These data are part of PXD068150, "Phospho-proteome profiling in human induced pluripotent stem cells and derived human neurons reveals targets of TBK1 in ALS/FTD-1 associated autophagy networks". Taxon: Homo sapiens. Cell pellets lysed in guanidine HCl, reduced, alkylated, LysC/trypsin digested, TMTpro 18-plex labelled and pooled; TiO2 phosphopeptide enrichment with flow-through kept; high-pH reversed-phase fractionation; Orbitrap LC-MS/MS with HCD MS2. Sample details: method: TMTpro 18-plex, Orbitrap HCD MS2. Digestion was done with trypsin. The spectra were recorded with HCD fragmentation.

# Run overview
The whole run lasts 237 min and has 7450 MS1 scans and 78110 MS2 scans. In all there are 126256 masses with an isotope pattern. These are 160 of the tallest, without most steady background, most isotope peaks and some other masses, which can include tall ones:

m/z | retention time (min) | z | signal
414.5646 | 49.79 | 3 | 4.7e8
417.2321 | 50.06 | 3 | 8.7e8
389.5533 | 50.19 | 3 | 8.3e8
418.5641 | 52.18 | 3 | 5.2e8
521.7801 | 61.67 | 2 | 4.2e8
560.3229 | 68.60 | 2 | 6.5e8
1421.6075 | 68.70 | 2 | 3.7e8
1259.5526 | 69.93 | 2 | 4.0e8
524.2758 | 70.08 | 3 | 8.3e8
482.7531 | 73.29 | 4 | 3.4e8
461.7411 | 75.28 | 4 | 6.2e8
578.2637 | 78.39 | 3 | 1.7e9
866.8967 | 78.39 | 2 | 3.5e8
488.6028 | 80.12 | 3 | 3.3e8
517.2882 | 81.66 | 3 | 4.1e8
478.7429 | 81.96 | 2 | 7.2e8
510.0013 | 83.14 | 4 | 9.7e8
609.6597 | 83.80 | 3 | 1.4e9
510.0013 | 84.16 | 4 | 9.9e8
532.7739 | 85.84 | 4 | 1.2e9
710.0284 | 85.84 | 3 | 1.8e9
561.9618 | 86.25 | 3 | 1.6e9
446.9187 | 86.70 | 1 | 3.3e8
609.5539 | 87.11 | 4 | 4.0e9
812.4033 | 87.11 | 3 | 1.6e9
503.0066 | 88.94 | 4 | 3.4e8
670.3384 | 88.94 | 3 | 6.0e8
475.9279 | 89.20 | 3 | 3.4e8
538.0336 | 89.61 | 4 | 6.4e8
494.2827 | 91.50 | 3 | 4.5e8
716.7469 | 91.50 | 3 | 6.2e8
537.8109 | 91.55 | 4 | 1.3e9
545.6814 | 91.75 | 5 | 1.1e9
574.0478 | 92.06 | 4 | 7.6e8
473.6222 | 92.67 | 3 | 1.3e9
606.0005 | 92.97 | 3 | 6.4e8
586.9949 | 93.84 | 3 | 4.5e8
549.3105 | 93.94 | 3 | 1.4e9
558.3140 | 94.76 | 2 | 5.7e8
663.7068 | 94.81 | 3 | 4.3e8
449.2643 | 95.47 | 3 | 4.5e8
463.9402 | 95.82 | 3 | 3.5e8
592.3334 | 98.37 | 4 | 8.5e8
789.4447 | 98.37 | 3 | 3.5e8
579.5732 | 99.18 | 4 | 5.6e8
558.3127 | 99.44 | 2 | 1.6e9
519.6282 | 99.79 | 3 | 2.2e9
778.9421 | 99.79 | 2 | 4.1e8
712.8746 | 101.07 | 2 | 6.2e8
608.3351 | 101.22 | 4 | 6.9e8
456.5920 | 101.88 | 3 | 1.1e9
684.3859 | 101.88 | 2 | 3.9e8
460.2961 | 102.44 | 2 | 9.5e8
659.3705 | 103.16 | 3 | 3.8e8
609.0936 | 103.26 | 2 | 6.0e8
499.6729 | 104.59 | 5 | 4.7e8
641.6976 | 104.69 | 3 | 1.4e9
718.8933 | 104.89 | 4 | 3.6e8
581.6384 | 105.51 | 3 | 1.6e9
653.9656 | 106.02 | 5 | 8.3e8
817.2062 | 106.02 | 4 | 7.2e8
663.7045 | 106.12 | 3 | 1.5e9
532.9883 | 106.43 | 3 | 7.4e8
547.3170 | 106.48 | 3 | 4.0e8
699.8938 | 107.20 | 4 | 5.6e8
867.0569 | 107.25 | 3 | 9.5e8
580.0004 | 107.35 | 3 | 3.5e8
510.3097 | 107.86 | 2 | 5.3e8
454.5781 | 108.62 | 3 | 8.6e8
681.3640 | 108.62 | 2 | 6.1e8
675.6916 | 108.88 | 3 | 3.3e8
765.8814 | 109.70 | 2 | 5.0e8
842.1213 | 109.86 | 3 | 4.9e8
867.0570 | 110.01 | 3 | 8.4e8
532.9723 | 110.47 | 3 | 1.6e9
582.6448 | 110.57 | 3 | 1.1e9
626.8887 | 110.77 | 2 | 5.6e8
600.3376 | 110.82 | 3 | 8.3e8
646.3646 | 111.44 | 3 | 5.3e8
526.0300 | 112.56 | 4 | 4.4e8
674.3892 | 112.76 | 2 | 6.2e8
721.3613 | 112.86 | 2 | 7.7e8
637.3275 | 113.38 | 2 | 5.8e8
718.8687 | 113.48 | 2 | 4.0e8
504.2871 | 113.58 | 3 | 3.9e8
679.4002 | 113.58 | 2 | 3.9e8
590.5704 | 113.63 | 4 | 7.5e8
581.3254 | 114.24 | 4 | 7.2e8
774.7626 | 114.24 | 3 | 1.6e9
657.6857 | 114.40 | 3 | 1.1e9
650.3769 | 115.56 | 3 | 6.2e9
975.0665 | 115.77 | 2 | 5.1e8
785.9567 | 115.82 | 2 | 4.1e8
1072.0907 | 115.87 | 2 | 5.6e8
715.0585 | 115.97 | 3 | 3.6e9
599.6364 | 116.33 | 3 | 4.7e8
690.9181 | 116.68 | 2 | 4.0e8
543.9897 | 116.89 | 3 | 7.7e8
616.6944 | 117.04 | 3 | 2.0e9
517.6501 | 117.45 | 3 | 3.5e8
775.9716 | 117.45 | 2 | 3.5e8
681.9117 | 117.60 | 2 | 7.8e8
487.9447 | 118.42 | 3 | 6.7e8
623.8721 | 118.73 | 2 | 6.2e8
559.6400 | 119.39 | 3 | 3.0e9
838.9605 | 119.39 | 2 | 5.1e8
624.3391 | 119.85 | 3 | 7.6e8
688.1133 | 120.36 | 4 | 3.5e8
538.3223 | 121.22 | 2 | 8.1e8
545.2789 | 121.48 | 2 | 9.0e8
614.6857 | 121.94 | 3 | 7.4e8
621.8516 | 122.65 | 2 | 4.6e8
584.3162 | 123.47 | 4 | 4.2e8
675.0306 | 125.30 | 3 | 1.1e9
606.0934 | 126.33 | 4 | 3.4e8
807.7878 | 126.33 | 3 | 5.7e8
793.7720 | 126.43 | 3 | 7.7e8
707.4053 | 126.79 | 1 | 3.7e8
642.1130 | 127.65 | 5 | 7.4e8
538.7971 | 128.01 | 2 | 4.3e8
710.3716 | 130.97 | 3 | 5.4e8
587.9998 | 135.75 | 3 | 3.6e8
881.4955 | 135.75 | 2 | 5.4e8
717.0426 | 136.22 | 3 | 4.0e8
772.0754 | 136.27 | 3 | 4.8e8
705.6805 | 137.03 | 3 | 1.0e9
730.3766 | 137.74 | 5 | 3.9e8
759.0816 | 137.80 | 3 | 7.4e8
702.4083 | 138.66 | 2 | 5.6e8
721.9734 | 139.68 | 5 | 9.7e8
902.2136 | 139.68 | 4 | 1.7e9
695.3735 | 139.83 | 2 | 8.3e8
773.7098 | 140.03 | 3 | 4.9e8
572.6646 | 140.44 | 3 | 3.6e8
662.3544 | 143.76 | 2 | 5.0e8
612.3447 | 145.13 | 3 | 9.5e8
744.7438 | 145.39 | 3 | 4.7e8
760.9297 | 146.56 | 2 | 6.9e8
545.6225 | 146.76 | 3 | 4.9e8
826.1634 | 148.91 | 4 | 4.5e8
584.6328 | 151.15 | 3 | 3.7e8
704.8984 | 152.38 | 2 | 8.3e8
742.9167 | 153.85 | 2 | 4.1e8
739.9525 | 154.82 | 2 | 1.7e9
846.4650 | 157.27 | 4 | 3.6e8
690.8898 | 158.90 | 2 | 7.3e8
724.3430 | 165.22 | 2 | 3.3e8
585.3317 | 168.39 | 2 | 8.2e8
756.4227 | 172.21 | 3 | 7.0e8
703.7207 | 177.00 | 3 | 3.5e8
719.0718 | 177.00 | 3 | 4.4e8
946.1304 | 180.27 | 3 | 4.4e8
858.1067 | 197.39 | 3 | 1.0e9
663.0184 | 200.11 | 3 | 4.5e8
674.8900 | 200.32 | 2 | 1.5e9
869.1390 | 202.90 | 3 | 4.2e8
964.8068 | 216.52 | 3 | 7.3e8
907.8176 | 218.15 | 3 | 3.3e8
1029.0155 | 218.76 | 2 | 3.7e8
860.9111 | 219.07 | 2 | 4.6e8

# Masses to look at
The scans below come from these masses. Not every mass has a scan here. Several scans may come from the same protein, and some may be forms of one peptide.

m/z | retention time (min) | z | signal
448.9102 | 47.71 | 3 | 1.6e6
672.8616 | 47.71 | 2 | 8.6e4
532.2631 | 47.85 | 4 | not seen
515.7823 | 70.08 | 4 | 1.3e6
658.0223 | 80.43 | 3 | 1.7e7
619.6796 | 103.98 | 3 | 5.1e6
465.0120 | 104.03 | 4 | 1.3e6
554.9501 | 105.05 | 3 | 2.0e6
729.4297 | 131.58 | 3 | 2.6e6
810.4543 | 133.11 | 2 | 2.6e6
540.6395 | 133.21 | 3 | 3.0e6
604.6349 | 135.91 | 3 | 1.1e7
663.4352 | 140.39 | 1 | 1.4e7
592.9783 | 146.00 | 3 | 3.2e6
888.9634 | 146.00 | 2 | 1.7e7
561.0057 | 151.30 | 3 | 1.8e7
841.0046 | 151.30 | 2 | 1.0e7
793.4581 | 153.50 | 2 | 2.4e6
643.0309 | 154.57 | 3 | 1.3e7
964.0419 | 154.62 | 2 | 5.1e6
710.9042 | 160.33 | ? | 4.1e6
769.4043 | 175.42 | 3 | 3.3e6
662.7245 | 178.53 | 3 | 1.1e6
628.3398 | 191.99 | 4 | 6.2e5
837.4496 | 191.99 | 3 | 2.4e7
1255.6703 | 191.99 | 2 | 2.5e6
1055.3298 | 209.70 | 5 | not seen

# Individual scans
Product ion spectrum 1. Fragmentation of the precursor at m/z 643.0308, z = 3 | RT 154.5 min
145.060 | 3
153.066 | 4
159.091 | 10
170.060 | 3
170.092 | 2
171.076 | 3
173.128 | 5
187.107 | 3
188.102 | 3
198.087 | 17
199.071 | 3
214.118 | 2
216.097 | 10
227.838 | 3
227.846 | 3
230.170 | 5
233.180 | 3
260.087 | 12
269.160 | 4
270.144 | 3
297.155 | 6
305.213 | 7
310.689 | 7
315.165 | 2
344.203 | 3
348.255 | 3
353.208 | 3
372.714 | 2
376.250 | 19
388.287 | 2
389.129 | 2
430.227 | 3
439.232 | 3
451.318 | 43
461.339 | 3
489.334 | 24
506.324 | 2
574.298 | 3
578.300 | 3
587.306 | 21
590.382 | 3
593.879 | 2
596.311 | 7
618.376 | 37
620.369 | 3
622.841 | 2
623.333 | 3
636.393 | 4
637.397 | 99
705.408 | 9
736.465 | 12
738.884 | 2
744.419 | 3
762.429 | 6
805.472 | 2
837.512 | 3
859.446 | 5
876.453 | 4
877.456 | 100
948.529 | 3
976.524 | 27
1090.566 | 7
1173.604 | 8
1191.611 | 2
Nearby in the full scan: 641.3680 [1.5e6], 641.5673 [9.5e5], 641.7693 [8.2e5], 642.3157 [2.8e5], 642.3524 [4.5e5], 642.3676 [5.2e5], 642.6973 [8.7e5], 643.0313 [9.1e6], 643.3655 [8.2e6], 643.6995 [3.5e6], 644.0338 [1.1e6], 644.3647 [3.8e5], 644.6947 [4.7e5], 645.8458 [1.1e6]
Shortlist:
* [+304.2071]-ALESGDVNTVWK[+304.2071] 99%
From: Ras GTPase-activating-like protein IQGAP1 (IQGAP1, P46940)
Fragment assignments:
mz,ion
145.060,internal-SG
159.091,W immonium
188.102,internal-NT-CO
198.087,internal-NT-H2O
214.118,internal-VN
216.097,internal-NT
260.087,internal-SGD
297.155,internal-VNT-H2O
305.213,cleaved tag
310.689,y2-NH3++
315.165,internal-VNT
348.255,a1
376.250,b1
389.129,internal-ESGD
451.318,y1
461.339,a2
489.334,b2
590.382,a3
618.376,b3
620.369,y2-NH3
637.397,y2
705.408,b4
736.465,y3
744.419,b5-H2O
762.429,b5
837.512,y4
859.446,b6-H2O
877.456,b6
948.529,a7
976.524,b7
1090.566,b8
1173.604,b9-H2O
1191.611,b9

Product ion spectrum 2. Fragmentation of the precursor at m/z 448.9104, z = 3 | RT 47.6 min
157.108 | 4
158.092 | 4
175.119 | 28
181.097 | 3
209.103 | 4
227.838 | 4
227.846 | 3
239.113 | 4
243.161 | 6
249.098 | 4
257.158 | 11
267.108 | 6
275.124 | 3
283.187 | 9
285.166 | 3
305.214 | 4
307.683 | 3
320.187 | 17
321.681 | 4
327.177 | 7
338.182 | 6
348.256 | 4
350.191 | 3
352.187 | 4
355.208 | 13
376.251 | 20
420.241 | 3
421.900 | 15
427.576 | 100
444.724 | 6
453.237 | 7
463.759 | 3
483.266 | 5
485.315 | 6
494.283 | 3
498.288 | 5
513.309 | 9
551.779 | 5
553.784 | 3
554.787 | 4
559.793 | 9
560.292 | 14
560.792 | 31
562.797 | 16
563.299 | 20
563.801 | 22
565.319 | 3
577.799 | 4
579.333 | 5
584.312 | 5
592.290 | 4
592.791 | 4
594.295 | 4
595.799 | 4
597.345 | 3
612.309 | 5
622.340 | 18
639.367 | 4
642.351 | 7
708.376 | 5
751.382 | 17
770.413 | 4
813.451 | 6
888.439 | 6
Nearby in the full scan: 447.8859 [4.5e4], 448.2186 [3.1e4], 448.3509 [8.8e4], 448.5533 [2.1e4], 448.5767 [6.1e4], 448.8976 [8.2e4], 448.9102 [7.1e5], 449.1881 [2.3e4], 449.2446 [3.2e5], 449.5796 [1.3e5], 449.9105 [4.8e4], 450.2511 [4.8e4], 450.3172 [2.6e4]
Shortlist:
* [+304.2071]-AHEGARPM[+15.9949]R 99%
From: Coronin-1C (CORO1C, Q9ULV4) (or a close relative)
Fragment assignments:
mz,ion
157.108,y1-H2O
158.092,y1-NH3
175.119,y1
257.158,b2++
305.214,cleaved tag
320.187,y6-CH4SO++
321.681,b3++
348.256,a1
350.191,b4++
352.187,y6++
355.208,y3-CH4SO
376.251,b1
427.576,precursor-CH4SO+++
463.759,b6++
485.315,a2
513.309,b2
639.367,y6-CH4SO
642.351,b3
770.413,b5

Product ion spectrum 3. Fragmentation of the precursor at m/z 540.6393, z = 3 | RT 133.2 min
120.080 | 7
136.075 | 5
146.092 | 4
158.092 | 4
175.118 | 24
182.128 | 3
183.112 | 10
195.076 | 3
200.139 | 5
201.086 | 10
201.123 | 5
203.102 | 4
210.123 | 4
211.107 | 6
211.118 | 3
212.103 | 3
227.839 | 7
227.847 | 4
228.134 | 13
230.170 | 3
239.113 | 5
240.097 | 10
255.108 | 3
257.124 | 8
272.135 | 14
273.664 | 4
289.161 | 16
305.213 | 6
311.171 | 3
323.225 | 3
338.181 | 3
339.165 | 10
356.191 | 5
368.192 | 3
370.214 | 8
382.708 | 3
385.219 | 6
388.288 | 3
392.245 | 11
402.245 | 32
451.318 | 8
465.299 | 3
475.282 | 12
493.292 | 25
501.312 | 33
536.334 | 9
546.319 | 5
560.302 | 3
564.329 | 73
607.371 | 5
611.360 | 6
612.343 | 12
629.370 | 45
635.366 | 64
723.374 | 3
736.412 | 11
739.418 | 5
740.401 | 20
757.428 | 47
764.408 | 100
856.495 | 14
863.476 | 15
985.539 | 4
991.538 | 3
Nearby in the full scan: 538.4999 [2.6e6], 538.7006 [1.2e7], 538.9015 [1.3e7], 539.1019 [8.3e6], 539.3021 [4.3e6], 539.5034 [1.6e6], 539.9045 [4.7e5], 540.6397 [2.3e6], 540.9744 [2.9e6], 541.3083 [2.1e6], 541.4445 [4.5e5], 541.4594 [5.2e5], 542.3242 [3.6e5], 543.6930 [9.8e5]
Shortlist:
* [+304.2071]-STAAEVQQVLNR 99%
From: Epithelial splicing regulatory protein 1 (ESRP1, Q6NXG1) (or a close relative)
Fragment assignments:
mz,ion
158.092,y1-NH3
175.118,y1
200.139,internal-VQ-CO
201.086,internal-AE
228.134,internal-VQ
257.124,internal-QQ
272.135,y2-NH3
289.161,y2
305.213,cleaved tag
356.191,internal-VQQ
385.219,y3-NH3
392.245,b1
402.245,y3
465.299,a2
475.282,b2-H2O
493.292,b2
501.312,y4
536.334,a3
546.319,b3-H2O
564.329,b3
607.371,a4
612.343,y5-NH3
629.370,y5
635.366,b4
736.412,a5
740.401,y6-NH3
757.428,y6
764.408,b5
856.495,y7
863.476,b6
985.539,y8
991.538,b7

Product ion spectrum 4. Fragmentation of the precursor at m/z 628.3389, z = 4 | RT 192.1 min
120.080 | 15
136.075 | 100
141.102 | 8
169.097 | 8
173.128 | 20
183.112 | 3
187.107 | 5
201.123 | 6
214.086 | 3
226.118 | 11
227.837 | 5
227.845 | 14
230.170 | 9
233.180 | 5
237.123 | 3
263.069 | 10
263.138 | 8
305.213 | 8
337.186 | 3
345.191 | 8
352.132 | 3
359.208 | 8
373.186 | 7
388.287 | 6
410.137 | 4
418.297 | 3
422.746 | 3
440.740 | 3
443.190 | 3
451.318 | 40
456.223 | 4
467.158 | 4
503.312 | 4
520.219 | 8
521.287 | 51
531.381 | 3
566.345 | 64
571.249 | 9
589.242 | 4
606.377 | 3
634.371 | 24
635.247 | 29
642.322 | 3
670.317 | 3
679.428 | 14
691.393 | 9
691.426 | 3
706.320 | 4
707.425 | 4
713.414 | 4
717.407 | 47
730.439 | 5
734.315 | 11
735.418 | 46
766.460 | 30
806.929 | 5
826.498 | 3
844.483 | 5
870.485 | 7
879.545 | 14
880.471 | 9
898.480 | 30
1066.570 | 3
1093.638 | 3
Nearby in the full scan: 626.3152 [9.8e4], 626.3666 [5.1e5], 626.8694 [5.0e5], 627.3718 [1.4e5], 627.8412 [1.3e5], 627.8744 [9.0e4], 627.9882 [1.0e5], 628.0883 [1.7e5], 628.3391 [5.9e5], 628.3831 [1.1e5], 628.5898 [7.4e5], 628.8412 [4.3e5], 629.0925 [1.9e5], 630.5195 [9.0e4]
Shortlist:
* [+304.2071]-TDITYPAGFM[+15.9949]DVISIDK[+304.2071] 99%
From: Small ribosomal subunit protein eS4, X isoform (RPS4X, P62701)
Fragment assignments:
mz,ion
120.080,F immonium
136.075,Y immonium
141.102,internal-PA-CO
169.097,internal-PA
173.128,internal-IS-CO
183.112,internal-IS-H2O
201.123,internal-IS
226.118,internal-PAG
263.069,internal-M[+15.9949]D
305.213,cleaved tag
352.132,internal-GFM[+15.9949]
373.186,internal-PAGF
410.137,internal-FM[+15.9949]D
451.318,y1
467.158,internal-GFM[+15.9949]D
520.219,internal-PAGFM[+15.9949]
521.287,b2
566.345,y2
606.377,a3
634.371,b3
635.247,internal-PAGFM[+15.9949]D
679.428,y3
707.425,a4
717.407,b4-H2O
735.418,b4
766.460,y4
806.929,y12++
870.485,a5
879.545,y5
880.471,b5-H2O
898.480,b5
1066.570,b7
1093.638,y7

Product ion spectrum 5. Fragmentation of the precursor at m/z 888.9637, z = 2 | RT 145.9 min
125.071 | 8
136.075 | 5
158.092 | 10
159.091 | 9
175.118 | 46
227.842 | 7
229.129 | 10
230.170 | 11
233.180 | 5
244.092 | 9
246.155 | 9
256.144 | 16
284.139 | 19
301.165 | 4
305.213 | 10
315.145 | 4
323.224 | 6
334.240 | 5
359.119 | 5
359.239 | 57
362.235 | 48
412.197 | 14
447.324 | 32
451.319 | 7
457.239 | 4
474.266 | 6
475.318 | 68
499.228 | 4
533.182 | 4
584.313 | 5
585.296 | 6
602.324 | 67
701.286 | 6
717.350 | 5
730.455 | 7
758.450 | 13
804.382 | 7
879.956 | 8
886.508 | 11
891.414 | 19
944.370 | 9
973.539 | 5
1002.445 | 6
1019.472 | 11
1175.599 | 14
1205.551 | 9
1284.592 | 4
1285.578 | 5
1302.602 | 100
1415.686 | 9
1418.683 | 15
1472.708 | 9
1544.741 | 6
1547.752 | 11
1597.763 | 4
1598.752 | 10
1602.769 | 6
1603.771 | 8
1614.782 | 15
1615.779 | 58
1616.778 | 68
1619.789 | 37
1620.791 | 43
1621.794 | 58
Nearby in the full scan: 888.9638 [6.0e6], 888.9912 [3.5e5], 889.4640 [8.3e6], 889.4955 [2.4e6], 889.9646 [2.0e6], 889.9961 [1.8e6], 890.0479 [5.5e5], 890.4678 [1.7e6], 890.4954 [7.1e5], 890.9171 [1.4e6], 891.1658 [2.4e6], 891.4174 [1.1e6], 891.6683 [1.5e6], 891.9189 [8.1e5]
Shortlist:
* [+304.2071]-GLPWQSSDQDIAR 99%
From: Epithelial splicing regulatory protein 1 (ESRP1, Q6NXG1)
Fragment assignments:
mz,ion
158.092,y1-NH3
159.091,W immonium
175.118,y1
229.129,y2-NH3
244.092,internal-DQ
246.155,y2
256.144,internal-PW-CO
284.139,internal-PW
305.213,cleaved tag
315.145,internal-WQ
334.240,a1
359.119,internal-DQD
359.239,y3
362.235,b1
412.197,internal-PWQ
447.324,a2
457.239,y4-NH3
474.266,y4
475.318,b2
499.228,internal-PWQS
584.313,y5-H2O
585.296,y5-NH3
602.324,y5
701.286,internal-PWQSSD
717.350,y6
730.455,a4
758.450,b4
804.382,y7
879.956,precursor-H2O++
886.508,b5
891.414,y8
973.539,b6
1002.445,y9-NH3
1019.472,y9
1175.599,b8
1205.551,y10
1284.592,y11-H2O
1285.578,y11-NH3
1302.602,y11
1415.686,y12
1418.683,b10

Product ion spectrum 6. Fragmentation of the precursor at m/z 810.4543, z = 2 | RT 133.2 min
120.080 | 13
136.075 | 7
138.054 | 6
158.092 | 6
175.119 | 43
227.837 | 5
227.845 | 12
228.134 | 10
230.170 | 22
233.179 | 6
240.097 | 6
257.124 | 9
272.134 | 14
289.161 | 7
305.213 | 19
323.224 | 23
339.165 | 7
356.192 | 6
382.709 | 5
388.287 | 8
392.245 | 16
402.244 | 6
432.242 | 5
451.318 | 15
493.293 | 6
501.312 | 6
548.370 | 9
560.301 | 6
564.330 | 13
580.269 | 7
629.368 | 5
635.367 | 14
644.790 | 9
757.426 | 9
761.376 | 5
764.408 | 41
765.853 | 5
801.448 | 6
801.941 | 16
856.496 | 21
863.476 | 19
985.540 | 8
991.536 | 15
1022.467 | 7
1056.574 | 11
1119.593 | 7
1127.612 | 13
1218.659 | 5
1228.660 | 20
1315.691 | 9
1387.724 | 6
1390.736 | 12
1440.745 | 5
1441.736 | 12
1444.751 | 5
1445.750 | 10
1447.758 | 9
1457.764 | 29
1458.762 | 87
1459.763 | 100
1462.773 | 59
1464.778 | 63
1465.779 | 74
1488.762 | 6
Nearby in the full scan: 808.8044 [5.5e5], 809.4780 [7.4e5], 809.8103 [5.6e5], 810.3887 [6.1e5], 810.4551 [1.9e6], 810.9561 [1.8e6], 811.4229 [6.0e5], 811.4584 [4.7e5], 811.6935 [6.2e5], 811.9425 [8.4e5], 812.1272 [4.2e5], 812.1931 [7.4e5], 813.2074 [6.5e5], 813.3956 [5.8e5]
Same neutral mass as scan 3, at another charge and at about the same time. The peaks in common include scan 3's y1, y2, y3, y4, y5, y6, y7 and y8.
Shortlist:
* [+304.2071]-STAAEVQQVLNR 99%
From: Epithelial splicing regulatory protein 1 (ESRP1, Q6NXG1) (or a close relative)
Fragment assignments:
mz,ion
158.092,y1-NH3
175.119,y1
272.134,y2-NH3
289.161,y2
305.213,cleaved tag
356.192,internal-VQQ
392.245,b1
402.244,y3
493.293,b2
501.312,y4
564.330,b3
629.368,y5
635.367,b4
757.426,y6
764.408,b5
801.448,precursor-H2O++
801.941,precursor-NH3++
856.496,y7
863.476,b6
985.540,y8
991.536,b7
1056.574,y9
1119.593,b8
1127.612,y10
1218.659,b9
1228.660,y11

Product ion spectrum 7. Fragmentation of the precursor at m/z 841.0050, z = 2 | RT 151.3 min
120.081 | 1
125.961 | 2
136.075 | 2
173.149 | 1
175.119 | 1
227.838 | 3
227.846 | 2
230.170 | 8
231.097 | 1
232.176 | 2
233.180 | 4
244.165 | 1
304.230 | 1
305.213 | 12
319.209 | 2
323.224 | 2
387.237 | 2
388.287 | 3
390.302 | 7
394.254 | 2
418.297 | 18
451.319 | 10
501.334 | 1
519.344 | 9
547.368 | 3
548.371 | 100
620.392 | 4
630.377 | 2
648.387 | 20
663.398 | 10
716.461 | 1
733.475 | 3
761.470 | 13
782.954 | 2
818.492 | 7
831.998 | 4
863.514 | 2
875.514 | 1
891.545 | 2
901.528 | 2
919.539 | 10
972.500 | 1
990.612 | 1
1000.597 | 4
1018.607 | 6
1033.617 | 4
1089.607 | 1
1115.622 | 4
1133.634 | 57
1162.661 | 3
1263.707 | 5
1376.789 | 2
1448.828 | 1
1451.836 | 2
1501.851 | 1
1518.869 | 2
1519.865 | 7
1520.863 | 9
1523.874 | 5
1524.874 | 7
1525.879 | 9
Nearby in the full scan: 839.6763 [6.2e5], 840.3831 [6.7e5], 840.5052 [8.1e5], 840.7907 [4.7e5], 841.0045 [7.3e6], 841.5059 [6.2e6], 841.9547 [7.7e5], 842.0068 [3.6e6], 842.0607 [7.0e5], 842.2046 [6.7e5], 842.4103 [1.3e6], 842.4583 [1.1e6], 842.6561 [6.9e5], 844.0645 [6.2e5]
Shortlist:
* [+304.2071]-LTELGTVDPK[+304.2071] 99%
From: Ras GTPase-activating-like protein IQGAP1 (IQGAP1, P46940)
Fragment assignments:
mz,ion
231.097,internal-TE
305.213,cleaved tag
390.302,a1
418.297,b1
451.319,y1
501.334,b2-H2O
519.344,b2
548.371,y2
620.392,a3
630.377,b3-H2O
648.387,b3
663.398,y3
733.475,a4
761.470,b4
818.492,b5
831.998,precursor-H2O++
863.514,y5
891.545,a6
901.528,b6-H2O
919.539,b6
990.612,a7
1000.597,b7-H2O
1018.607,b7
1033.617,y7
1115.622,b8-H2O
1133.634,b8
1162.661,y8
1263.707,y9

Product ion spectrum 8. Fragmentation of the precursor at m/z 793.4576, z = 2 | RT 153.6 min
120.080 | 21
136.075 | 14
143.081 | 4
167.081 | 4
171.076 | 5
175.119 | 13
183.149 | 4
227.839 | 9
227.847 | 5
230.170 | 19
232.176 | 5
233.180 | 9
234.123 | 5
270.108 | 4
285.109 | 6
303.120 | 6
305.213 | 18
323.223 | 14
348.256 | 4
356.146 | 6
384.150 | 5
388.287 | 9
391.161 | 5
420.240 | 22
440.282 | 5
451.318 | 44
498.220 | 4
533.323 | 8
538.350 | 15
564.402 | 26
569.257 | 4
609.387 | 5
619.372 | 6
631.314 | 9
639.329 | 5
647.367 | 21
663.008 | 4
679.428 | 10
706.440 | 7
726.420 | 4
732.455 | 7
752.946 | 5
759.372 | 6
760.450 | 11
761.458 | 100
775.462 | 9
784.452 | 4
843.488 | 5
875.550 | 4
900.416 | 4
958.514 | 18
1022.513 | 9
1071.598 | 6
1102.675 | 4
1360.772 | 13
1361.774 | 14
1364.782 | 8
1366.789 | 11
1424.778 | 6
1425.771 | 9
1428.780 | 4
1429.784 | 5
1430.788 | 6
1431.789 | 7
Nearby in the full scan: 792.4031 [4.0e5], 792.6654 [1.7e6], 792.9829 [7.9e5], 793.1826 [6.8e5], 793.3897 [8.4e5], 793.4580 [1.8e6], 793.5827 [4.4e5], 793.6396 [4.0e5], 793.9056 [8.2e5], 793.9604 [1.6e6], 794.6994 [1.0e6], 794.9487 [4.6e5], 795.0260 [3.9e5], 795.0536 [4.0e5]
Shortlist:
* [+304.2071]-DLNLM[+15.9949]DIK[+304.2071] 70%
* [+304.2071]-DLNIM[+15.9949]DIK[+304.2071] 25%
I/L variants: identical fragment masses.
From: Ras GTPase-activating-like protein IQGAP1 (IQGAP1, P46940) (or a close relative)
Fragment assignments, taking the likeliest candidate:
mz,ion
305.213,cleaved tag
420.240,b1
451.318,y1
533.323,b2
564.402,y2
619.372,a3
647.367,b3
679.428,y3
732.455,a4
760.450,b4
761.458,precursor-CH4SO++
784.452,precursor-H2O++
843.488,b5-CH4SO
875.550,y5-CH4SO
958.514,b6-CH4SO
1022.513,b6
1071.598,b7-CH4SO
1102.675,y7-CH4SO

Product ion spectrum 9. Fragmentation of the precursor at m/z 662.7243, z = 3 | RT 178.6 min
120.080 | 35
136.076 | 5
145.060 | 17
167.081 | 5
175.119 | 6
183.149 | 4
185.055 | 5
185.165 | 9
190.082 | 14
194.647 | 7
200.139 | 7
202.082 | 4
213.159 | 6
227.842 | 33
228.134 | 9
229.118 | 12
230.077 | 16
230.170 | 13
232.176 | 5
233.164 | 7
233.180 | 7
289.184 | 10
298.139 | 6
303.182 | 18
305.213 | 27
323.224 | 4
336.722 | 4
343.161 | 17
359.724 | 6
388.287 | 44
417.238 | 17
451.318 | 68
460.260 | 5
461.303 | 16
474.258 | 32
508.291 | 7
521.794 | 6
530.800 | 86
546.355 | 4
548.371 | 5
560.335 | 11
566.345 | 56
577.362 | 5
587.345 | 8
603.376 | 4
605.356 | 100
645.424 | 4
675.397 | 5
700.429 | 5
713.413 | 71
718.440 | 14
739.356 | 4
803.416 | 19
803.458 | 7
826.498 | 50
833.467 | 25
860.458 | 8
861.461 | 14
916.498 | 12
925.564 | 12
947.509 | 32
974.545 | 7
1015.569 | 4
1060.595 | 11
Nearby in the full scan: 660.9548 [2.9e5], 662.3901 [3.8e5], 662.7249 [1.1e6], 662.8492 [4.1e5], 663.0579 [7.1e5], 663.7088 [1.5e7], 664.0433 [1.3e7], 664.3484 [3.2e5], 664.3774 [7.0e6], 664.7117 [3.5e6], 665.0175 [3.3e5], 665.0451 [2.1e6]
Shortlist: unknown

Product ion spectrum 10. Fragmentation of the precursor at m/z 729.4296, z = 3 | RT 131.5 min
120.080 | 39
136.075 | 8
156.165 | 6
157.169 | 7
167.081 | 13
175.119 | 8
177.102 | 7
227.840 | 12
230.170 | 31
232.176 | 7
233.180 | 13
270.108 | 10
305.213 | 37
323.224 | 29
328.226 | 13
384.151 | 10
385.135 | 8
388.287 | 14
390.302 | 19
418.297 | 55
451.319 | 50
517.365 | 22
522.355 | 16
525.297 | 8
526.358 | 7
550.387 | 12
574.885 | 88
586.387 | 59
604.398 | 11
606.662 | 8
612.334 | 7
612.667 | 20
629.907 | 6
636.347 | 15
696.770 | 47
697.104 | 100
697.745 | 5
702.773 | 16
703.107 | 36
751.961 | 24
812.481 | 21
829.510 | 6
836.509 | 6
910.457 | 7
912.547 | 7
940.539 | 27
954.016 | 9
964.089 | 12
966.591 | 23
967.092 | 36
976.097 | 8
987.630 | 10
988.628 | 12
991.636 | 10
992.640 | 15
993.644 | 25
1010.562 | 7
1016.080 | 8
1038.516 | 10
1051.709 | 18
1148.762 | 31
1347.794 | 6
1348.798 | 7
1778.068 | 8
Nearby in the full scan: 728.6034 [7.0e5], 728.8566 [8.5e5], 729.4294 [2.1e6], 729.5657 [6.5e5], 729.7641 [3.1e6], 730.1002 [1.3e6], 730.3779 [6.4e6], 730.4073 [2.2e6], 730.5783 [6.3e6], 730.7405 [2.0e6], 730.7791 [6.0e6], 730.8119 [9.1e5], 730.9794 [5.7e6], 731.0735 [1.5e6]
Shortlist:
* [+304.2071]-LVS[+79.9663]PEQPPK[+304.2071]AK[+304.2071] 99%
From: Band 4.1-like protein 2 (EPB41L2, O43491)
Fragment assignments:
mz,ion
305.213,cleaved tag
390.302,a1
418.297,b1
451.319,y1
517.365,b2
522.355,y2
526.358,y4++
574.885,y5++
586.387,b3-H3PO4
696.770,precursor-H3PO4+++
697.104,precursor-H3PO4+++ isotope
751.961,y8++
812.481,b5-H3PO4
910.457,b5
940.539,b6-H3PO4
1038.516,b6
1051.709,y4
1148.762,y5

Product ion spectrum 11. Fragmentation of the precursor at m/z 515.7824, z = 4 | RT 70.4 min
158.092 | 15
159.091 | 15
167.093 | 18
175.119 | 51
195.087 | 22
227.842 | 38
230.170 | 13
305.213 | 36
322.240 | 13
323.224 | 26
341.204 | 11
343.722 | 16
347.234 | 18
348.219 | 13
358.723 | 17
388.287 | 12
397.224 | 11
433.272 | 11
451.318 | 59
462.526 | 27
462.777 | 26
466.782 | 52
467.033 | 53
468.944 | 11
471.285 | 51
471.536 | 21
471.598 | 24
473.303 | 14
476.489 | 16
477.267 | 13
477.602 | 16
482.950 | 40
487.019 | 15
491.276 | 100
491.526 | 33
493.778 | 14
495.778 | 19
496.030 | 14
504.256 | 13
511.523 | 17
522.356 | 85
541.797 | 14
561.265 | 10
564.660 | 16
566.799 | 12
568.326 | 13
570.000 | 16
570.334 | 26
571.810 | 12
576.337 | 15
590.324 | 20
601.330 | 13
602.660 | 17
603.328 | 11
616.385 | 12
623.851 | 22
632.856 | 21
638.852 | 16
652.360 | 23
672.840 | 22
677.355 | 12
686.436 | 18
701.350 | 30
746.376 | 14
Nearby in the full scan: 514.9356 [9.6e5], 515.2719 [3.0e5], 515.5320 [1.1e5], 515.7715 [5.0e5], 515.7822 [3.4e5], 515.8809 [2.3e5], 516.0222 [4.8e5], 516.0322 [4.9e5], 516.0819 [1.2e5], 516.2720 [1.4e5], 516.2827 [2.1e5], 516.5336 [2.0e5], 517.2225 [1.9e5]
Shortlist:
* [+304.2071]-RRS[+79.9663]PPPGPDGHAK[+304.2071] 99%
From: tRNA (guanine-N(7)-)-methyltransferase non-catalytic subunit WDR4 (WDR4, P57081)
Fragment assignments:
mz,ion
305.213,cleaved tag
343.722,b3-H3PO4++
358.723,y4++
451.318,y1
511.523,precursor-NH3++++
522.356,y2
541.797,y8++
561.265,internal-PPPGPD
566.799,b7++
590.324,y9++
623.851,b9-H3PO4++
638.852,y10++
652.360,b10-H3PO4++
672.840,b9++
686.436,b3-H3PO4
701.350,b10++

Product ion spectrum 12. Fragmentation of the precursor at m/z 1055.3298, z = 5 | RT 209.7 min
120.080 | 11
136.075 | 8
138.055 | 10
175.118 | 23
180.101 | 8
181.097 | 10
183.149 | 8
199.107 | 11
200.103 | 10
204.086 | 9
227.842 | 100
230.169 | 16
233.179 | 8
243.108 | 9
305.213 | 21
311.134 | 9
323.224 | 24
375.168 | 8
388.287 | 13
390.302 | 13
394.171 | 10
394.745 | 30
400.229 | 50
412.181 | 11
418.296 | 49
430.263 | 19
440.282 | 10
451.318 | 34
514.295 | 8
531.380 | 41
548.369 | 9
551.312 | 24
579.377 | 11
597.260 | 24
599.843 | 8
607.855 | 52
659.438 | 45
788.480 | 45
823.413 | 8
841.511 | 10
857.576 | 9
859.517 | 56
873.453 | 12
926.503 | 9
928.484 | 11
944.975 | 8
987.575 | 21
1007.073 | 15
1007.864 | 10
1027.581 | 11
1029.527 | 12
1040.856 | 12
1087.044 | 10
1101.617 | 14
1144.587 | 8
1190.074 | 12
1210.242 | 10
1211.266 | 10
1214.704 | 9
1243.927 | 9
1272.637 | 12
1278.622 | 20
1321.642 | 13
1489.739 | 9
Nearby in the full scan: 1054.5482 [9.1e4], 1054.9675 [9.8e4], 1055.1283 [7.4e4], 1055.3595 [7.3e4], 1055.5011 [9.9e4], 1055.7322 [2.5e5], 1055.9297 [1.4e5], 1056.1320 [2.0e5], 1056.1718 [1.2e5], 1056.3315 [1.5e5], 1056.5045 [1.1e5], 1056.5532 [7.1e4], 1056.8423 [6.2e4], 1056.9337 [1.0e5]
Shortlist: not identified

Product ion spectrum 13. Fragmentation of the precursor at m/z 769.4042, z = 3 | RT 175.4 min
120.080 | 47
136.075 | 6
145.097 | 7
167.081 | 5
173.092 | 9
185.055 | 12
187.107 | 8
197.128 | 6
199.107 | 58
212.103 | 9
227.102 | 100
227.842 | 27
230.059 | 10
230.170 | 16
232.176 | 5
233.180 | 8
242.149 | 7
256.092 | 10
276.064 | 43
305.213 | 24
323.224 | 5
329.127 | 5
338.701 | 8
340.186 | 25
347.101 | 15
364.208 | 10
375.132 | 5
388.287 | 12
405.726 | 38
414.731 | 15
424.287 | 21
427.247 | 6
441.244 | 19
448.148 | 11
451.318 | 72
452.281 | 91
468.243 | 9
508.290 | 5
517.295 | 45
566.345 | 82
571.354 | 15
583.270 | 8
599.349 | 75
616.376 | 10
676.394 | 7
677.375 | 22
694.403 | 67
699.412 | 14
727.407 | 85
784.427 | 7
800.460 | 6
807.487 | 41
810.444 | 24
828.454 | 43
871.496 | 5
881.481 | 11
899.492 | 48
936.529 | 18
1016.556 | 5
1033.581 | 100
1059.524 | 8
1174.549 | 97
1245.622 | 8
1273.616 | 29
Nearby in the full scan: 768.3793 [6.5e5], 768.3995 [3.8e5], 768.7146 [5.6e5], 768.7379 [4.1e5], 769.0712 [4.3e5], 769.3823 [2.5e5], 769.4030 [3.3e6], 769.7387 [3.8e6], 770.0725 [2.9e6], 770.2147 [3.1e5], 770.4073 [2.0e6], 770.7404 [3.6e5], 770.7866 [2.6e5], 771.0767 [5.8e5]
Shortlist:
* [+304.2071]-FFQTAC[+57.0215]DVPELQDK[+304.2071] 99%
From: Ras GTPase-activating-like protein IQGAP1 (IQGAP1, P46940)
Fragment assignments:
mz,ion
120.080,F immonium
145.097,internal-TA-CO
173.092,internal-TA
197.128,internal-VP
199.107,internal-PE-CO
227.102,internal-PE
242.149,internal-LQ
276.064,internal-C[+57.0215]D
305.213,cleaved tag
338.701,y3-H2O++
340.186,internal-PEL
347.101,internal-AC[+57.0215]D
375.132,internal-C[+57.0215]DV
424.287,a1
448.148,internal-TAC[+57.0215]D
451.318,y1
452.281,b1
468.243,internal-PELQ
508.290,y6-H2O++
517.295,y6++
566.345,y2
571.354,a2
583.270,internal-PELQD
599.349,b2
676.394,y3-H2O
677.375,y3-NH3
694.403,y3
699.412,a3
727.407,b3
800.460,a4
807.487,y4
810.444,b4-H2O
828.454,b4
871.496,a5
881.481,b5-H2O
899.492,b5
936.529,y5
1016.556,y6-NH3
1033.581,y6
1059.524,b6
1174.549,b7
1245.622,a8
1273.616,b8

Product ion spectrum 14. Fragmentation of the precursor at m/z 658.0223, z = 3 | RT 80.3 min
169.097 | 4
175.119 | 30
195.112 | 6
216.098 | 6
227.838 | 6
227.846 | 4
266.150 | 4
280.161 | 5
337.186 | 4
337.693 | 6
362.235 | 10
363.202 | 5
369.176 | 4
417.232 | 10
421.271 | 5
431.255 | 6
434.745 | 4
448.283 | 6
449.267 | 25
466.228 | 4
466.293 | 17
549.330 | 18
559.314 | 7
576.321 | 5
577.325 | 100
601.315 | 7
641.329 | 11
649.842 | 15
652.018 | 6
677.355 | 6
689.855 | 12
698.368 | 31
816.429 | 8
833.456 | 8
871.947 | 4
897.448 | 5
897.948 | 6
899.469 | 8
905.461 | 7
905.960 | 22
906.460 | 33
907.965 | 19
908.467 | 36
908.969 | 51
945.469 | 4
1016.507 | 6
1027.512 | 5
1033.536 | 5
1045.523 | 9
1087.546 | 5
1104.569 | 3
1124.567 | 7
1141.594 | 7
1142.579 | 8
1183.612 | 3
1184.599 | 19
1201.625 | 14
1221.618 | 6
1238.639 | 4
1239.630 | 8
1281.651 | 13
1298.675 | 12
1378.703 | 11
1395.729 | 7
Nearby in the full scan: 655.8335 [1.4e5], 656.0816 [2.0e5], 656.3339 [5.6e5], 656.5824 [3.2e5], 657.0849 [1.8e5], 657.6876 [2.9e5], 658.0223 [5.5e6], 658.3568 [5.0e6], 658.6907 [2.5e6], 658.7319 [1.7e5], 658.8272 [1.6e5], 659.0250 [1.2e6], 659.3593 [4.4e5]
Shortlist:
* [+304.2071]-GSQPPPAAESQSSLRR 99%
From: Band 4.1-like protein 2 (EPB41L2, O43491)
Fragment assignments:
mz,ion
169.097,internal-PA
175.119,y1
195.112,internal-PP
216.098,internal-SQ
266.150,internal-PPA
337.186,internal-PPAA
362.235,b1
363.202,internal-PPPA
369.176,internal-PAAE
417.232,y7++
421.271,a2
431.255,b2-H2O
449.267,b2
466.228,internal-PPAAE
549.330,a3
559.314,b3-H2O
577.325,b3
601.315,y11++
641.329,y12-NH3++
649.842,y12++
652.018,precursor-H2O+++
689.855,y13-NH3++
698.368,y13++
816.429,y7-NH3
833.456,y7
899.469,b15++
945.469,y8-NH3
1016.507,y9-NH3
1033.536,y9
1087.546,y10-NH3
1104.569,y10
1183.612,y11-H2O
1184.599,y11-NH3
1201.625,y11
1281.651,y12-NH3
1298.675,y12
1378.703,y13-NH3
1395.729,y13

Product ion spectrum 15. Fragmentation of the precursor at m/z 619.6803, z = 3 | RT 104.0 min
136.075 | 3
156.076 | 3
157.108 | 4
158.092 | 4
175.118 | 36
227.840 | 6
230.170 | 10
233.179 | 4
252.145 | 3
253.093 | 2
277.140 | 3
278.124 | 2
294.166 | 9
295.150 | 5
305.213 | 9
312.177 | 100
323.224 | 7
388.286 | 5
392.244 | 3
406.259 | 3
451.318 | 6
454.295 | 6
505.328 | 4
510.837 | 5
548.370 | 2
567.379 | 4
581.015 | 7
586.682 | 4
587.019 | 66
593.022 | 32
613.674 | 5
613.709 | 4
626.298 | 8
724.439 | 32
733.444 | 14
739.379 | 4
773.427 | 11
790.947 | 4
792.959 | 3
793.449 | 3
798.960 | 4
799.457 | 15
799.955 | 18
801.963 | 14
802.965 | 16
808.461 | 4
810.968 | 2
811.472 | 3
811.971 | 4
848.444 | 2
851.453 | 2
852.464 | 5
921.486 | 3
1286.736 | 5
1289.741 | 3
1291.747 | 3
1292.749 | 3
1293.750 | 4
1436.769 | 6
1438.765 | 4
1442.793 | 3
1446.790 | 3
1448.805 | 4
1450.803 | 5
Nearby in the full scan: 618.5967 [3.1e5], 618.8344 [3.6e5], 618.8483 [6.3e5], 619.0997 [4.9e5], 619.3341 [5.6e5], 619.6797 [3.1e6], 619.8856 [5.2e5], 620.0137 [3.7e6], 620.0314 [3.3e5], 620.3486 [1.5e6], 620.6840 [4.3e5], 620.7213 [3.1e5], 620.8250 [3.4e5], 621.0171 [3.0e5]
Shortlist:
* [+304.2071]-TK[+304.2071]S[+79.9663]LIAQDHR 98%
From: Rho guanine nucleotide exchange factor 10 (ARHGEF10, O15013)
Fragment assignments:
mz,ion
157.108,y1-H2O
158.092,y1-NH3
175.118,y1
253.093,internal-DH
294.166,y2-H2O
295.150,y2-NH3
305.213,cleaved tag
312.177,y2
406.259,b1
454.295,b3-H3PO4++
510.837,b4-H3PO4++
567.379,b5-H3PO4++
587.019,precursor-H3PO4+++
613.674,precursor-H2O+++
626.298,y5
724.439,b8-H3PO4++
739.379,y6
773.427,b8++
852.464,y7
921.486,y8-H3PO4

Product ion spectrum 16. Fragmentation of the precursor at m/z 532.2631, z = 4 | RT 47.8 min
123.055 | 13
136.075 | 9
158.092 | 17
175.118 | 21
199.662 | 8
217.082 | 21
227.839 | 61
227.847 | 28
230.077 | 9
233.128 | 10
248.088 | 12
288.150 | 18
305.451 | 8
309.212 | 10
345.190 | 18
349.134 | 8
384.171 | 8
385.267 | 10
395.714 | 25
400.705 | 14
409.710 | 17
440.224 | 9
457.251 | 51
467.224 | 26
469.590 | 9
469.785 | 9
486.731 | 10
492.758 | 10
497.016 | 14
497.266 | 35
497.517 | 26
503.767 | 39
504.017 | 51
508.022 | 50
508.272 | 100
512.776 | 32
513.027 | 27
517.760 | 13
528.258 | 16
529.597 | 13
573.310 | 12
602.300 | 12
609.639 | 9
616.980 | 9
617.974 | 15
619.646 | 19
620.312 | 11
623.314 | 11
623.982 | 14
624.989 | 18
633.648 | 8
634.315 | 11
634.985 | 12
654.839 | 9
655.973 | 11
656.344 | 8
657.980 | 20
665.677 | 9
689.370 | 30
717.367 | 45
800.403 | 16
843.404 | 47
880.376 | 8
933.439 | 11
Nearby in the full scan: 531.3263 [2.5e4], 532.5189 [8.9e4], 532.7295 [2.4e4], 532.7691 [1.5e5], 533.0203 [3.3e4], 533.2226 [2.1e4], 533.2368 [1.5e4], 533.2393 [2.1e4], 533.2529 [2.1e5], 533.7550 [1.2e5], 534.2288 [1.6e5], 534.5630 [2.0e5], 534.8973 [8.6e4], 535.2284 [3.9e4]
Shortlist: unidentified

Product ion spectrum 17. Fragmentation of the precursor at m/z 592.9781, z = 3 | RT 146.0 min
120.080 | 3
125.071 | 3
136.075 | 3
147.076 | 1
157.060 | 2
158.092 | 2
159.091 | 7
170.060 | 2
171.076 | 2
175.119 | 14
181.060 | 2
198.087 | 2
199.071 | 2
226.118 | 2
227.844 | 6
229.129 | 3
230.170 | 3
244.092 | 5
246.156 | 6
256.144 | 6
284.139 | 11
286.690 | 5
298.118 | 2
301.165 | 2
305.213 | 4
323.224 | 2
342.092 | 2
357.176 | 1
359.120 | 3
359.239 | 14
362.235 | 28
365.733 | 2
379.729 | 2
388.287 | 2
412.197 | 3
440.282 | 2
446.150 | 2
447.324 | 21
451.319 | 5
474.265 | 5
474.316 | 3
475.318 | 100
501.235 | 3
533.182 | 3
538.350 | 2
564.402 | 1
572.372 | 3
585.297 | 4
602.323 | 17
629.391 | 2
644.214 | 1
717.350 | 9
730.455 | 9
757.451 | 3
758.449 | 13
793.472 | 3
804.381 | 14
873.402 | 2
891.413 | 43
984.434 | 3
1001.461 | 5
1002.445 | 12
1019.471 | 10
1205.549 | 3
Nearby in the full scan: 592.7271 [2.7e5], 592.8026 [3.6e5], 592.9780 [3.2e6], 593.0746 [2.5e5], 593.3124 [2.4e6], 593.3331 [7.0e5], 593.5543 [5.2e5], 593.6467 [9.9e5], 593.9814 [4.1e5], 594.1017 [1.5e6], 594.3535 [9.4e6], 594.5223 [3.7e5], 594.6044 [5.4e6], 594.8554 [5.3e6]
Same neutral mass as scan 5, in a different charge state and at about the same time. Recurring here: scan 5's y3, y4, y5, y6, y7, y8, y9 and y10.
Shortlist:
* [+304.2071]-GLPWQSSDQDIAR 99%
From: Epithelial splicing regulatory protein 1 (ESRP1, Q6NXG1)
Fragment assignments:
mz,ion
158.092,y1-NH3
159.091,W immonium
175.119,y1
229.129,y2-NH3
244.092,internal-DQ
246.156,y2
256.144,internal-PW-CO
284.139,internal-PW
305.213,cleaved tag
357.176,internal-QDI
359.120,internal-DQD
359.239,y3
362.235,b1
412.197,internal-PWQ
446.150,internal-SDQD
447.324,a2
474.265,y4
475.318,b2
501.235,y9-H2O++
572.372,b3
585.297,y5-NH3
602.323,y5
717.350,y6
730.455,a4
758.449,b4
804.381,y7
873.402,y8-H2O
891.413,y8
1001.461,y9-H2O
1002.445,y9-NH3
1019.471,y9
1205.549,y10

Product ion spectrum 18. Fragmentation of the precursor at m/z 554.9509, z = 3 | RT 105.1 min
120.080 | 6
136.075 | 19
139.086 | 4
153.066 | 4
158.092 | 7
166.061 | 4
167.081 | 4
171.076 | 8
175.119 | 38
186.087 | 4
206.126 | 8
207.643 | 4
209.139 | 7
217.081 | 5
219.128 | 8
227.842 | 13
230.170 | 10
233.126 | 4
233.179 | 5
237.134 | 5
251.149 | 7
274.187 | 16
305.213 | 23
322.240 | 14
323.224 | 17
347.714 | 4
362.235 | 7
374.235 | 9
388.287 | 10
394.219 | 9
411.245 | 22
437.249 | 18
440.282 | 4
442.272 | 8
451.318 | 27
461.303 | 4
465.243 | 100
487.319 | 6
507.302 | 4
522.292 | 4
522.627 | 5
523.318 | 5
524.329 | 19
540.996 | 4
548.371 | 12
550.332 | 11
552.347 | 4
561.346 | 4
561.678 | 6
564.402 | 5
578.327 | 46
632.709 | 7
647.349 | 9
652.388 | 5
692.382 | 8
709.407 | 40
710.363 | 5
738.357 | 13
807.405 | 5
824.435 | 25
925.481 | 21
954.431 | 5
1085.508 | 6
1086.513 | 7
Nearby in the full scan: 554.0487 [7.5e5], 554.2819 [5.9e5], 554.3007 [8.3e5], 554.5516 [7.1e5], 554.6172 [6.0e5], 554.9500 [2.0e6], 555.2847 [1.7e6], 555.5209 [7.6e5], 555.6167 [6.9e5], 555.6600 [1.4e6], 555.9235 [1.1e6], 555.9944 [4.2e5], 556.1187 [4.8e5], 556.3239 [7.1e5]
Shortlist:
* [+304.2071]-C[+57.0215]LC[+57.0215]TDGQLHVR 99%
From: Epithelial splicing regulatory protein 1 (ESRP1, Q6NXG1)
Fragment assignments:
mz,ion
158.092,y1-NH3
175.119,y1
186.087,internal-GQ
206.126,y3++
209.139,internal-HV-CO
217.081,internal-TD
237.134,internal-HV
251.149,internal-LH
274.187,y2
305.213,cleaved tag
394.219,y3-NH3
411.245,y3
437.249,a1
465.243,b1
507.302,y4-NH3
524.329,y4
550.332,a2
578.327,b2
652.388,y5
692.382,y6-NH3
709.407,y6
710.363,a3
738.357,b3
807.405,y7-NH3
824.435,y7
925.481,y8
954.431,b5
1085.508,y9
1086.513,y9 isotope

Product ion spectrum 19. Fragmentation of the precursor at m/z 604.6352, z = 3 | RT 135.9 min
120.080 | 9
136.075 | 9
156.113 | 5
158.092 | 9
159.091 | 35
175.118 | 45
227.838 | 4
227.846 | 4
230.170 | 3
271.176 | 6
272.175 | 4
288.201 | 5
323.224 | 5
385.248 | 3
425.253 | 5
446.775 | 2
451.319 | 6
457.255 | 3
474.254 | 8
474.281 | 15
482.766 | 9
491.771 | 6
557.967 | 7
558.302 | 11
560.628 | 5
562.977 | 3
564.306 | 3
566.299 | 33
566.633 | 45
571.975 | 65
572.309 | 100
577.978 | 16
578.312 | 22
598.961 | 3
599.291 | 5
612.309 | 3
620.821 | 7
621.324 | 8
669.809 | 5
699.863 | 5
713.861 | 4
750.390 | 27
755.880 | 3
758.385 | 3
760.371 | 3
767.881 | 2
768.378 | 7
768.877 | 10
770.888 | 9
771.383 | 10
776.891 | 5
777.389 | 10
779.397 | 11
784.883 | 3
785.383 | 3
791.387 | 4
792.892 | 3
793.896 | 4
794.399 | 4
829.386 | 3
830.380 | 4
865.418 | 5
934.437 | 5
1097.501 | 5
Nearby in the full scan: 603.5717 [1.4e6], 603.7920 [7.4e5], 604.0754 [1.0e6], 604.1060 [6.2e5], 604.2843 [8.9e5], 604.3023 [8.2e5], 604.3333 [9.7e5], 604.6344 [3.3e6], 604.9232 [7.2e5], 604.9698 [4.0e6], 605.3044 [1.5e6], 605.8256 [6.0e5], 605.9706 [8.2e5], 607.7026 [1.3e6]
Shortlist:
* [+304.2071]-RRYS[+79.9663]DFEWLR 99%
From: Sorting nexin-3 (SNX3, O60493)
Fragment assignments:
mz,ion
120.080,F immonium
136.075,Y immonium
158.092,y1-NH3
159.091,W immonium
175.118,y1
271.176,y2-NH3
288.201,y2
425.253,b4-H3PO4++
457.255,y3-NH3
474.281,y3
482.766,b5-H3PO4++
571.975,precursor-H3PO4+++
572.309,precursor-H3PO4+++ isotope
598.961,precursor-NH3+++
599.291,precursor-NH3+++ isotope
620.821,b7-H3PO4++
621.324,b7-H3PO4++ isotope
669.809,b7++
713.861,b8-H3PO4++
750.390,y5
865.418,y6
934.437,y7-H3PO4
1097.501,y8-H3PO4

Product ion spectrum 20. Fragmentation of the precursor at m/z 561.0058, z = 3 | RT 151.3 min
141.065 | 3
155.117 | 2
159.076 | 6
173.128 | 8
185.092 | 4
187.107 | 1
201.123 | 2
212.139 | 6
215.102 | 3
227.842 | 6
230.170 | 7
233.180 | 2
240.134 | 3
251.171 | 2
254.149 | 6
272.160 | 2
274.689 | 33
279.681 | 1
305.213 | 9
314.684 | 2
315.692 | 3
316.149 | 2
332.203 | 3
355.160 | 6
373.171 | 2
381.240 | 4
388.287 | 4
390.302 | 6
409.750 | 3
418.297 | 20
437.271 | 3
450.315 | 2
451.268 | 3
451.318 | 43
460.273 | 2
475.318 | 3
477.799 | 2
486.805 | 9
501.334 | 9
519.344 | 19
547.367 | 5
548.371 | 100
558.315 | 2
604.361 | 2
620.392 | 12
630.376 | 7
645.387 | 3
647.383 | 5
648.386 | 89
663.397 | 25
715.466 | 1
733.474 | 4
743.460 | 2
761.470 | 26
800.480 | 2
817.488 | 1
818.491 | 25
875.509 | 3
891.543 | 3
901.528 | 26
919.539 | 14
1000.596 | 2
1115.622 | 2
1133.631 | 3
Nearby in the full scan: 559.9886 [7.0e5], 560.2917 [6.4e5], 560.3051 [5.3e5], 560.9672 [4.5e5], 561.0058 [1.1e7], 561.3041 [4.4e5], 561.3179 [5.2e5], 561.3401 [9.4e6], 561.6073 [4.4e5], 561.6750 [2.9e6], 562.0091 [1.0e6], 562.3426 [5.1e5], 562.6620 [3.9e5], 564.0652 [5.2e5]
The same neutral mass as scan 7, at another charge and at about the same time. The peaks in common include scan 7's b3, b4, b5, b6, b8, y1, y2 and y3.
Shortlist:
* [+304.2071]-LTELGTVDPK[+304.2071] 99%
From: Ras GTPase-activating-like protein IQGAP1 (IQGAP1, P46940)
Fragment assignments:
mz,ion
141.065,internal-GT-H2O
159.076,internal-GT
173.128,internal-TV-CO
187.107,internal-VD-CO
201.123,internal-TV
215.102,internal-VD
254.149,internal-LGT-H2O
272.160,internal-LGT
274.689,y2++
305.213,cleaved tag
316.149,internal-TVD
332.203,y3++
373.171,internal-GTVD
390.302,a1
418.297,b1
451.318,y1
501.334,b2-H2O
519.344,b2
548.371,y2
620.392,a3
630.376,b3-H2O
645.387,y3-H2O
648.386,b3
663.397,y3
733.474,a4
743.460,b4-H2O
761.470,b4
800.480,b5-H2O
818.491,b5
891.543,a6
901.528,b6-H2O
919.539,b6
1000.596,b7-H2O
1115.622,b8-H2O
1133.631,b8

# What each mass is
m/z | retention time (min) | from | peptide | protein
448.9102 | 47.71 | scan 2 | [+304.2071]-AHEGARPM[+15.9949]R | CORO1C (or a close relative)
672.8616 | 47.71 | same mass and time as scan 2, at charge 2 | [+304.2071]-AHEGARPM[+15.9949]R | CORO1C (or a close relative)
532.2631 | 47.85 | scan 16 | unknown | -
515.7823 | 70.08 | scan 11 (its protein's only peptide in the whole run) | [+304.2071]-RRS[+79.9663]PPPGPDGHAK[+304.2071] | WDR4 (rests on one peptide)
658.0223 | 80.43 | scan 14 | [+304.2071]-GSQPPPAAESQSSLRR | EPB41L2
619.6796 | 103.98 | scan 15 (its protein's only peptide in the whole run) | [+304.2071]-TK[+304.2071]S[+79.9663]LIAQDHR | ARHGEF10 (rests on one peptide)
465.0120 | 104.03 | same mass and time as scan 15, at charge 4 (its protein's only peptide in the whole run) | [+304.2071]-TK[+304.2071]S[+79.9663]LIAQDHR | ARHGEF10 (rests on one peptide)
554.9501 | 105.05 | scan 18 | [+304.2071]-C[+57.0215]LC[+57.0215]TDGQLHVR | ESRP1
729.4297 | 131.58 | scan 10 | [+304.2071]-LVS[+79.9663]PEQPPK[+304.2071]AK[+304.2071] | EPB41L2
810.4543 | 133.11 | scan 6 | [+304.2071]-STAAEVQQVLNR | ESRP1 (or a close relative)
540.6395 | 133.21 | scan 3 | [+304.2071]-STAAEVQQVLNR | ESRP1 (or a close relative)
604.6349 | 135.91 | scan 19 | [+304.2071]-RRYS[+79.9663]DFEWLR | SNX3
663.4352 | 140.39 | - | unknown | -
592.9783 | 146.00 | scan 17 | [+304.2071]-GLPWQSSDQDIAR | ESRP1
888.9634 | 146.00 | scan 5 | [+304.2071]-GLPWQSSDQDIAR | ESRP1
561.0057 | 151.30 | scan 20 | [+304.2071]-LTELGTVDPK[+304.2071] | IQGAP1
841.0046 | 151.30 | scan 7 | [+304.2071]-LTELGTVDPK[+304.2071] | IQGAP1
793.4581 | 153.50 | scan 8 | [+304.2071]-DLNLM[+15.9949]DIK[+304.2071] (I or L uncertain) | IQGAP1 (or a close relative)
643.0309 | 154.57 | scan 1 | [+304.2071]-ALESGDVNTVWK[+304.2071] | IQGAP1
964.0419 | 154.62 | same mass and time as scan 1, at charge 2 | [+304.2071]-ALESGDVNTVWK[+304.2071] | IQGAP1
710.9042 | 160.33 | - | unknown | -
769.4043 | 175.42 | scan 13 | [+304.2071]-FFQTAC[+57.0215]DVPELQDK[+304.2071] | IQGAP1
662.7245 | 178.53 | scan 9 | unknown | -
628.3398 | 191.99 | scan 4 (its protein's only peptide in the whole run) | [+304.2071]-TDITYPAGFM[+15.9949]DVISIDK[+304.2071] | RPS4X (rests on one peptide)
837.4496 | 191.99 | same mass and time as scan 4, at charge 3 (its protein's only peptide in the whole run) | [+304.2071]-TDITYPAGFM[+15.9949]DVISIDK[+304.2071] | RPS4X (rests on one peptide)
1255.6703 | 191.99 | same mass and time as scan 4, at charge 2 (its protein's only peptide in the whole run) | [+304.2071]-TDITYPAGFM[+15.9949]DVISIDK[+304.2071] | RPS4X (rests on one peptide)
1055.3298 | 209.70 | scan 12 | unknown | -

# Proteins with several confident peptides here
- Scans 1, 7, 8, 13 and 20: 4 peptides of Ras GTPase-activating-like protein IQGAP1 (IQGAP1, P46940). These scans cover residues 466-477, 909-916, 1265-1278 and 1466-1475 of its 1657 residues. 1 of the peptides could also come from a close relative.
- Scans 3, 5, 6, 17 and 18: 3 peptides of Epithelial splicing regulatory protein 1 (ESRP1, Q6NXG1). These scans cover residues 105-115, 231-243 and 404-415 of its 681 residues. 1 of the peptides could also come from a close relative.
- Scans 10 and 14: 2 peptides of Band 4.1-like protein 2 (EPB41L2, O43491). These scans cover residues 46-61 and 497-507 of its 1005 residues.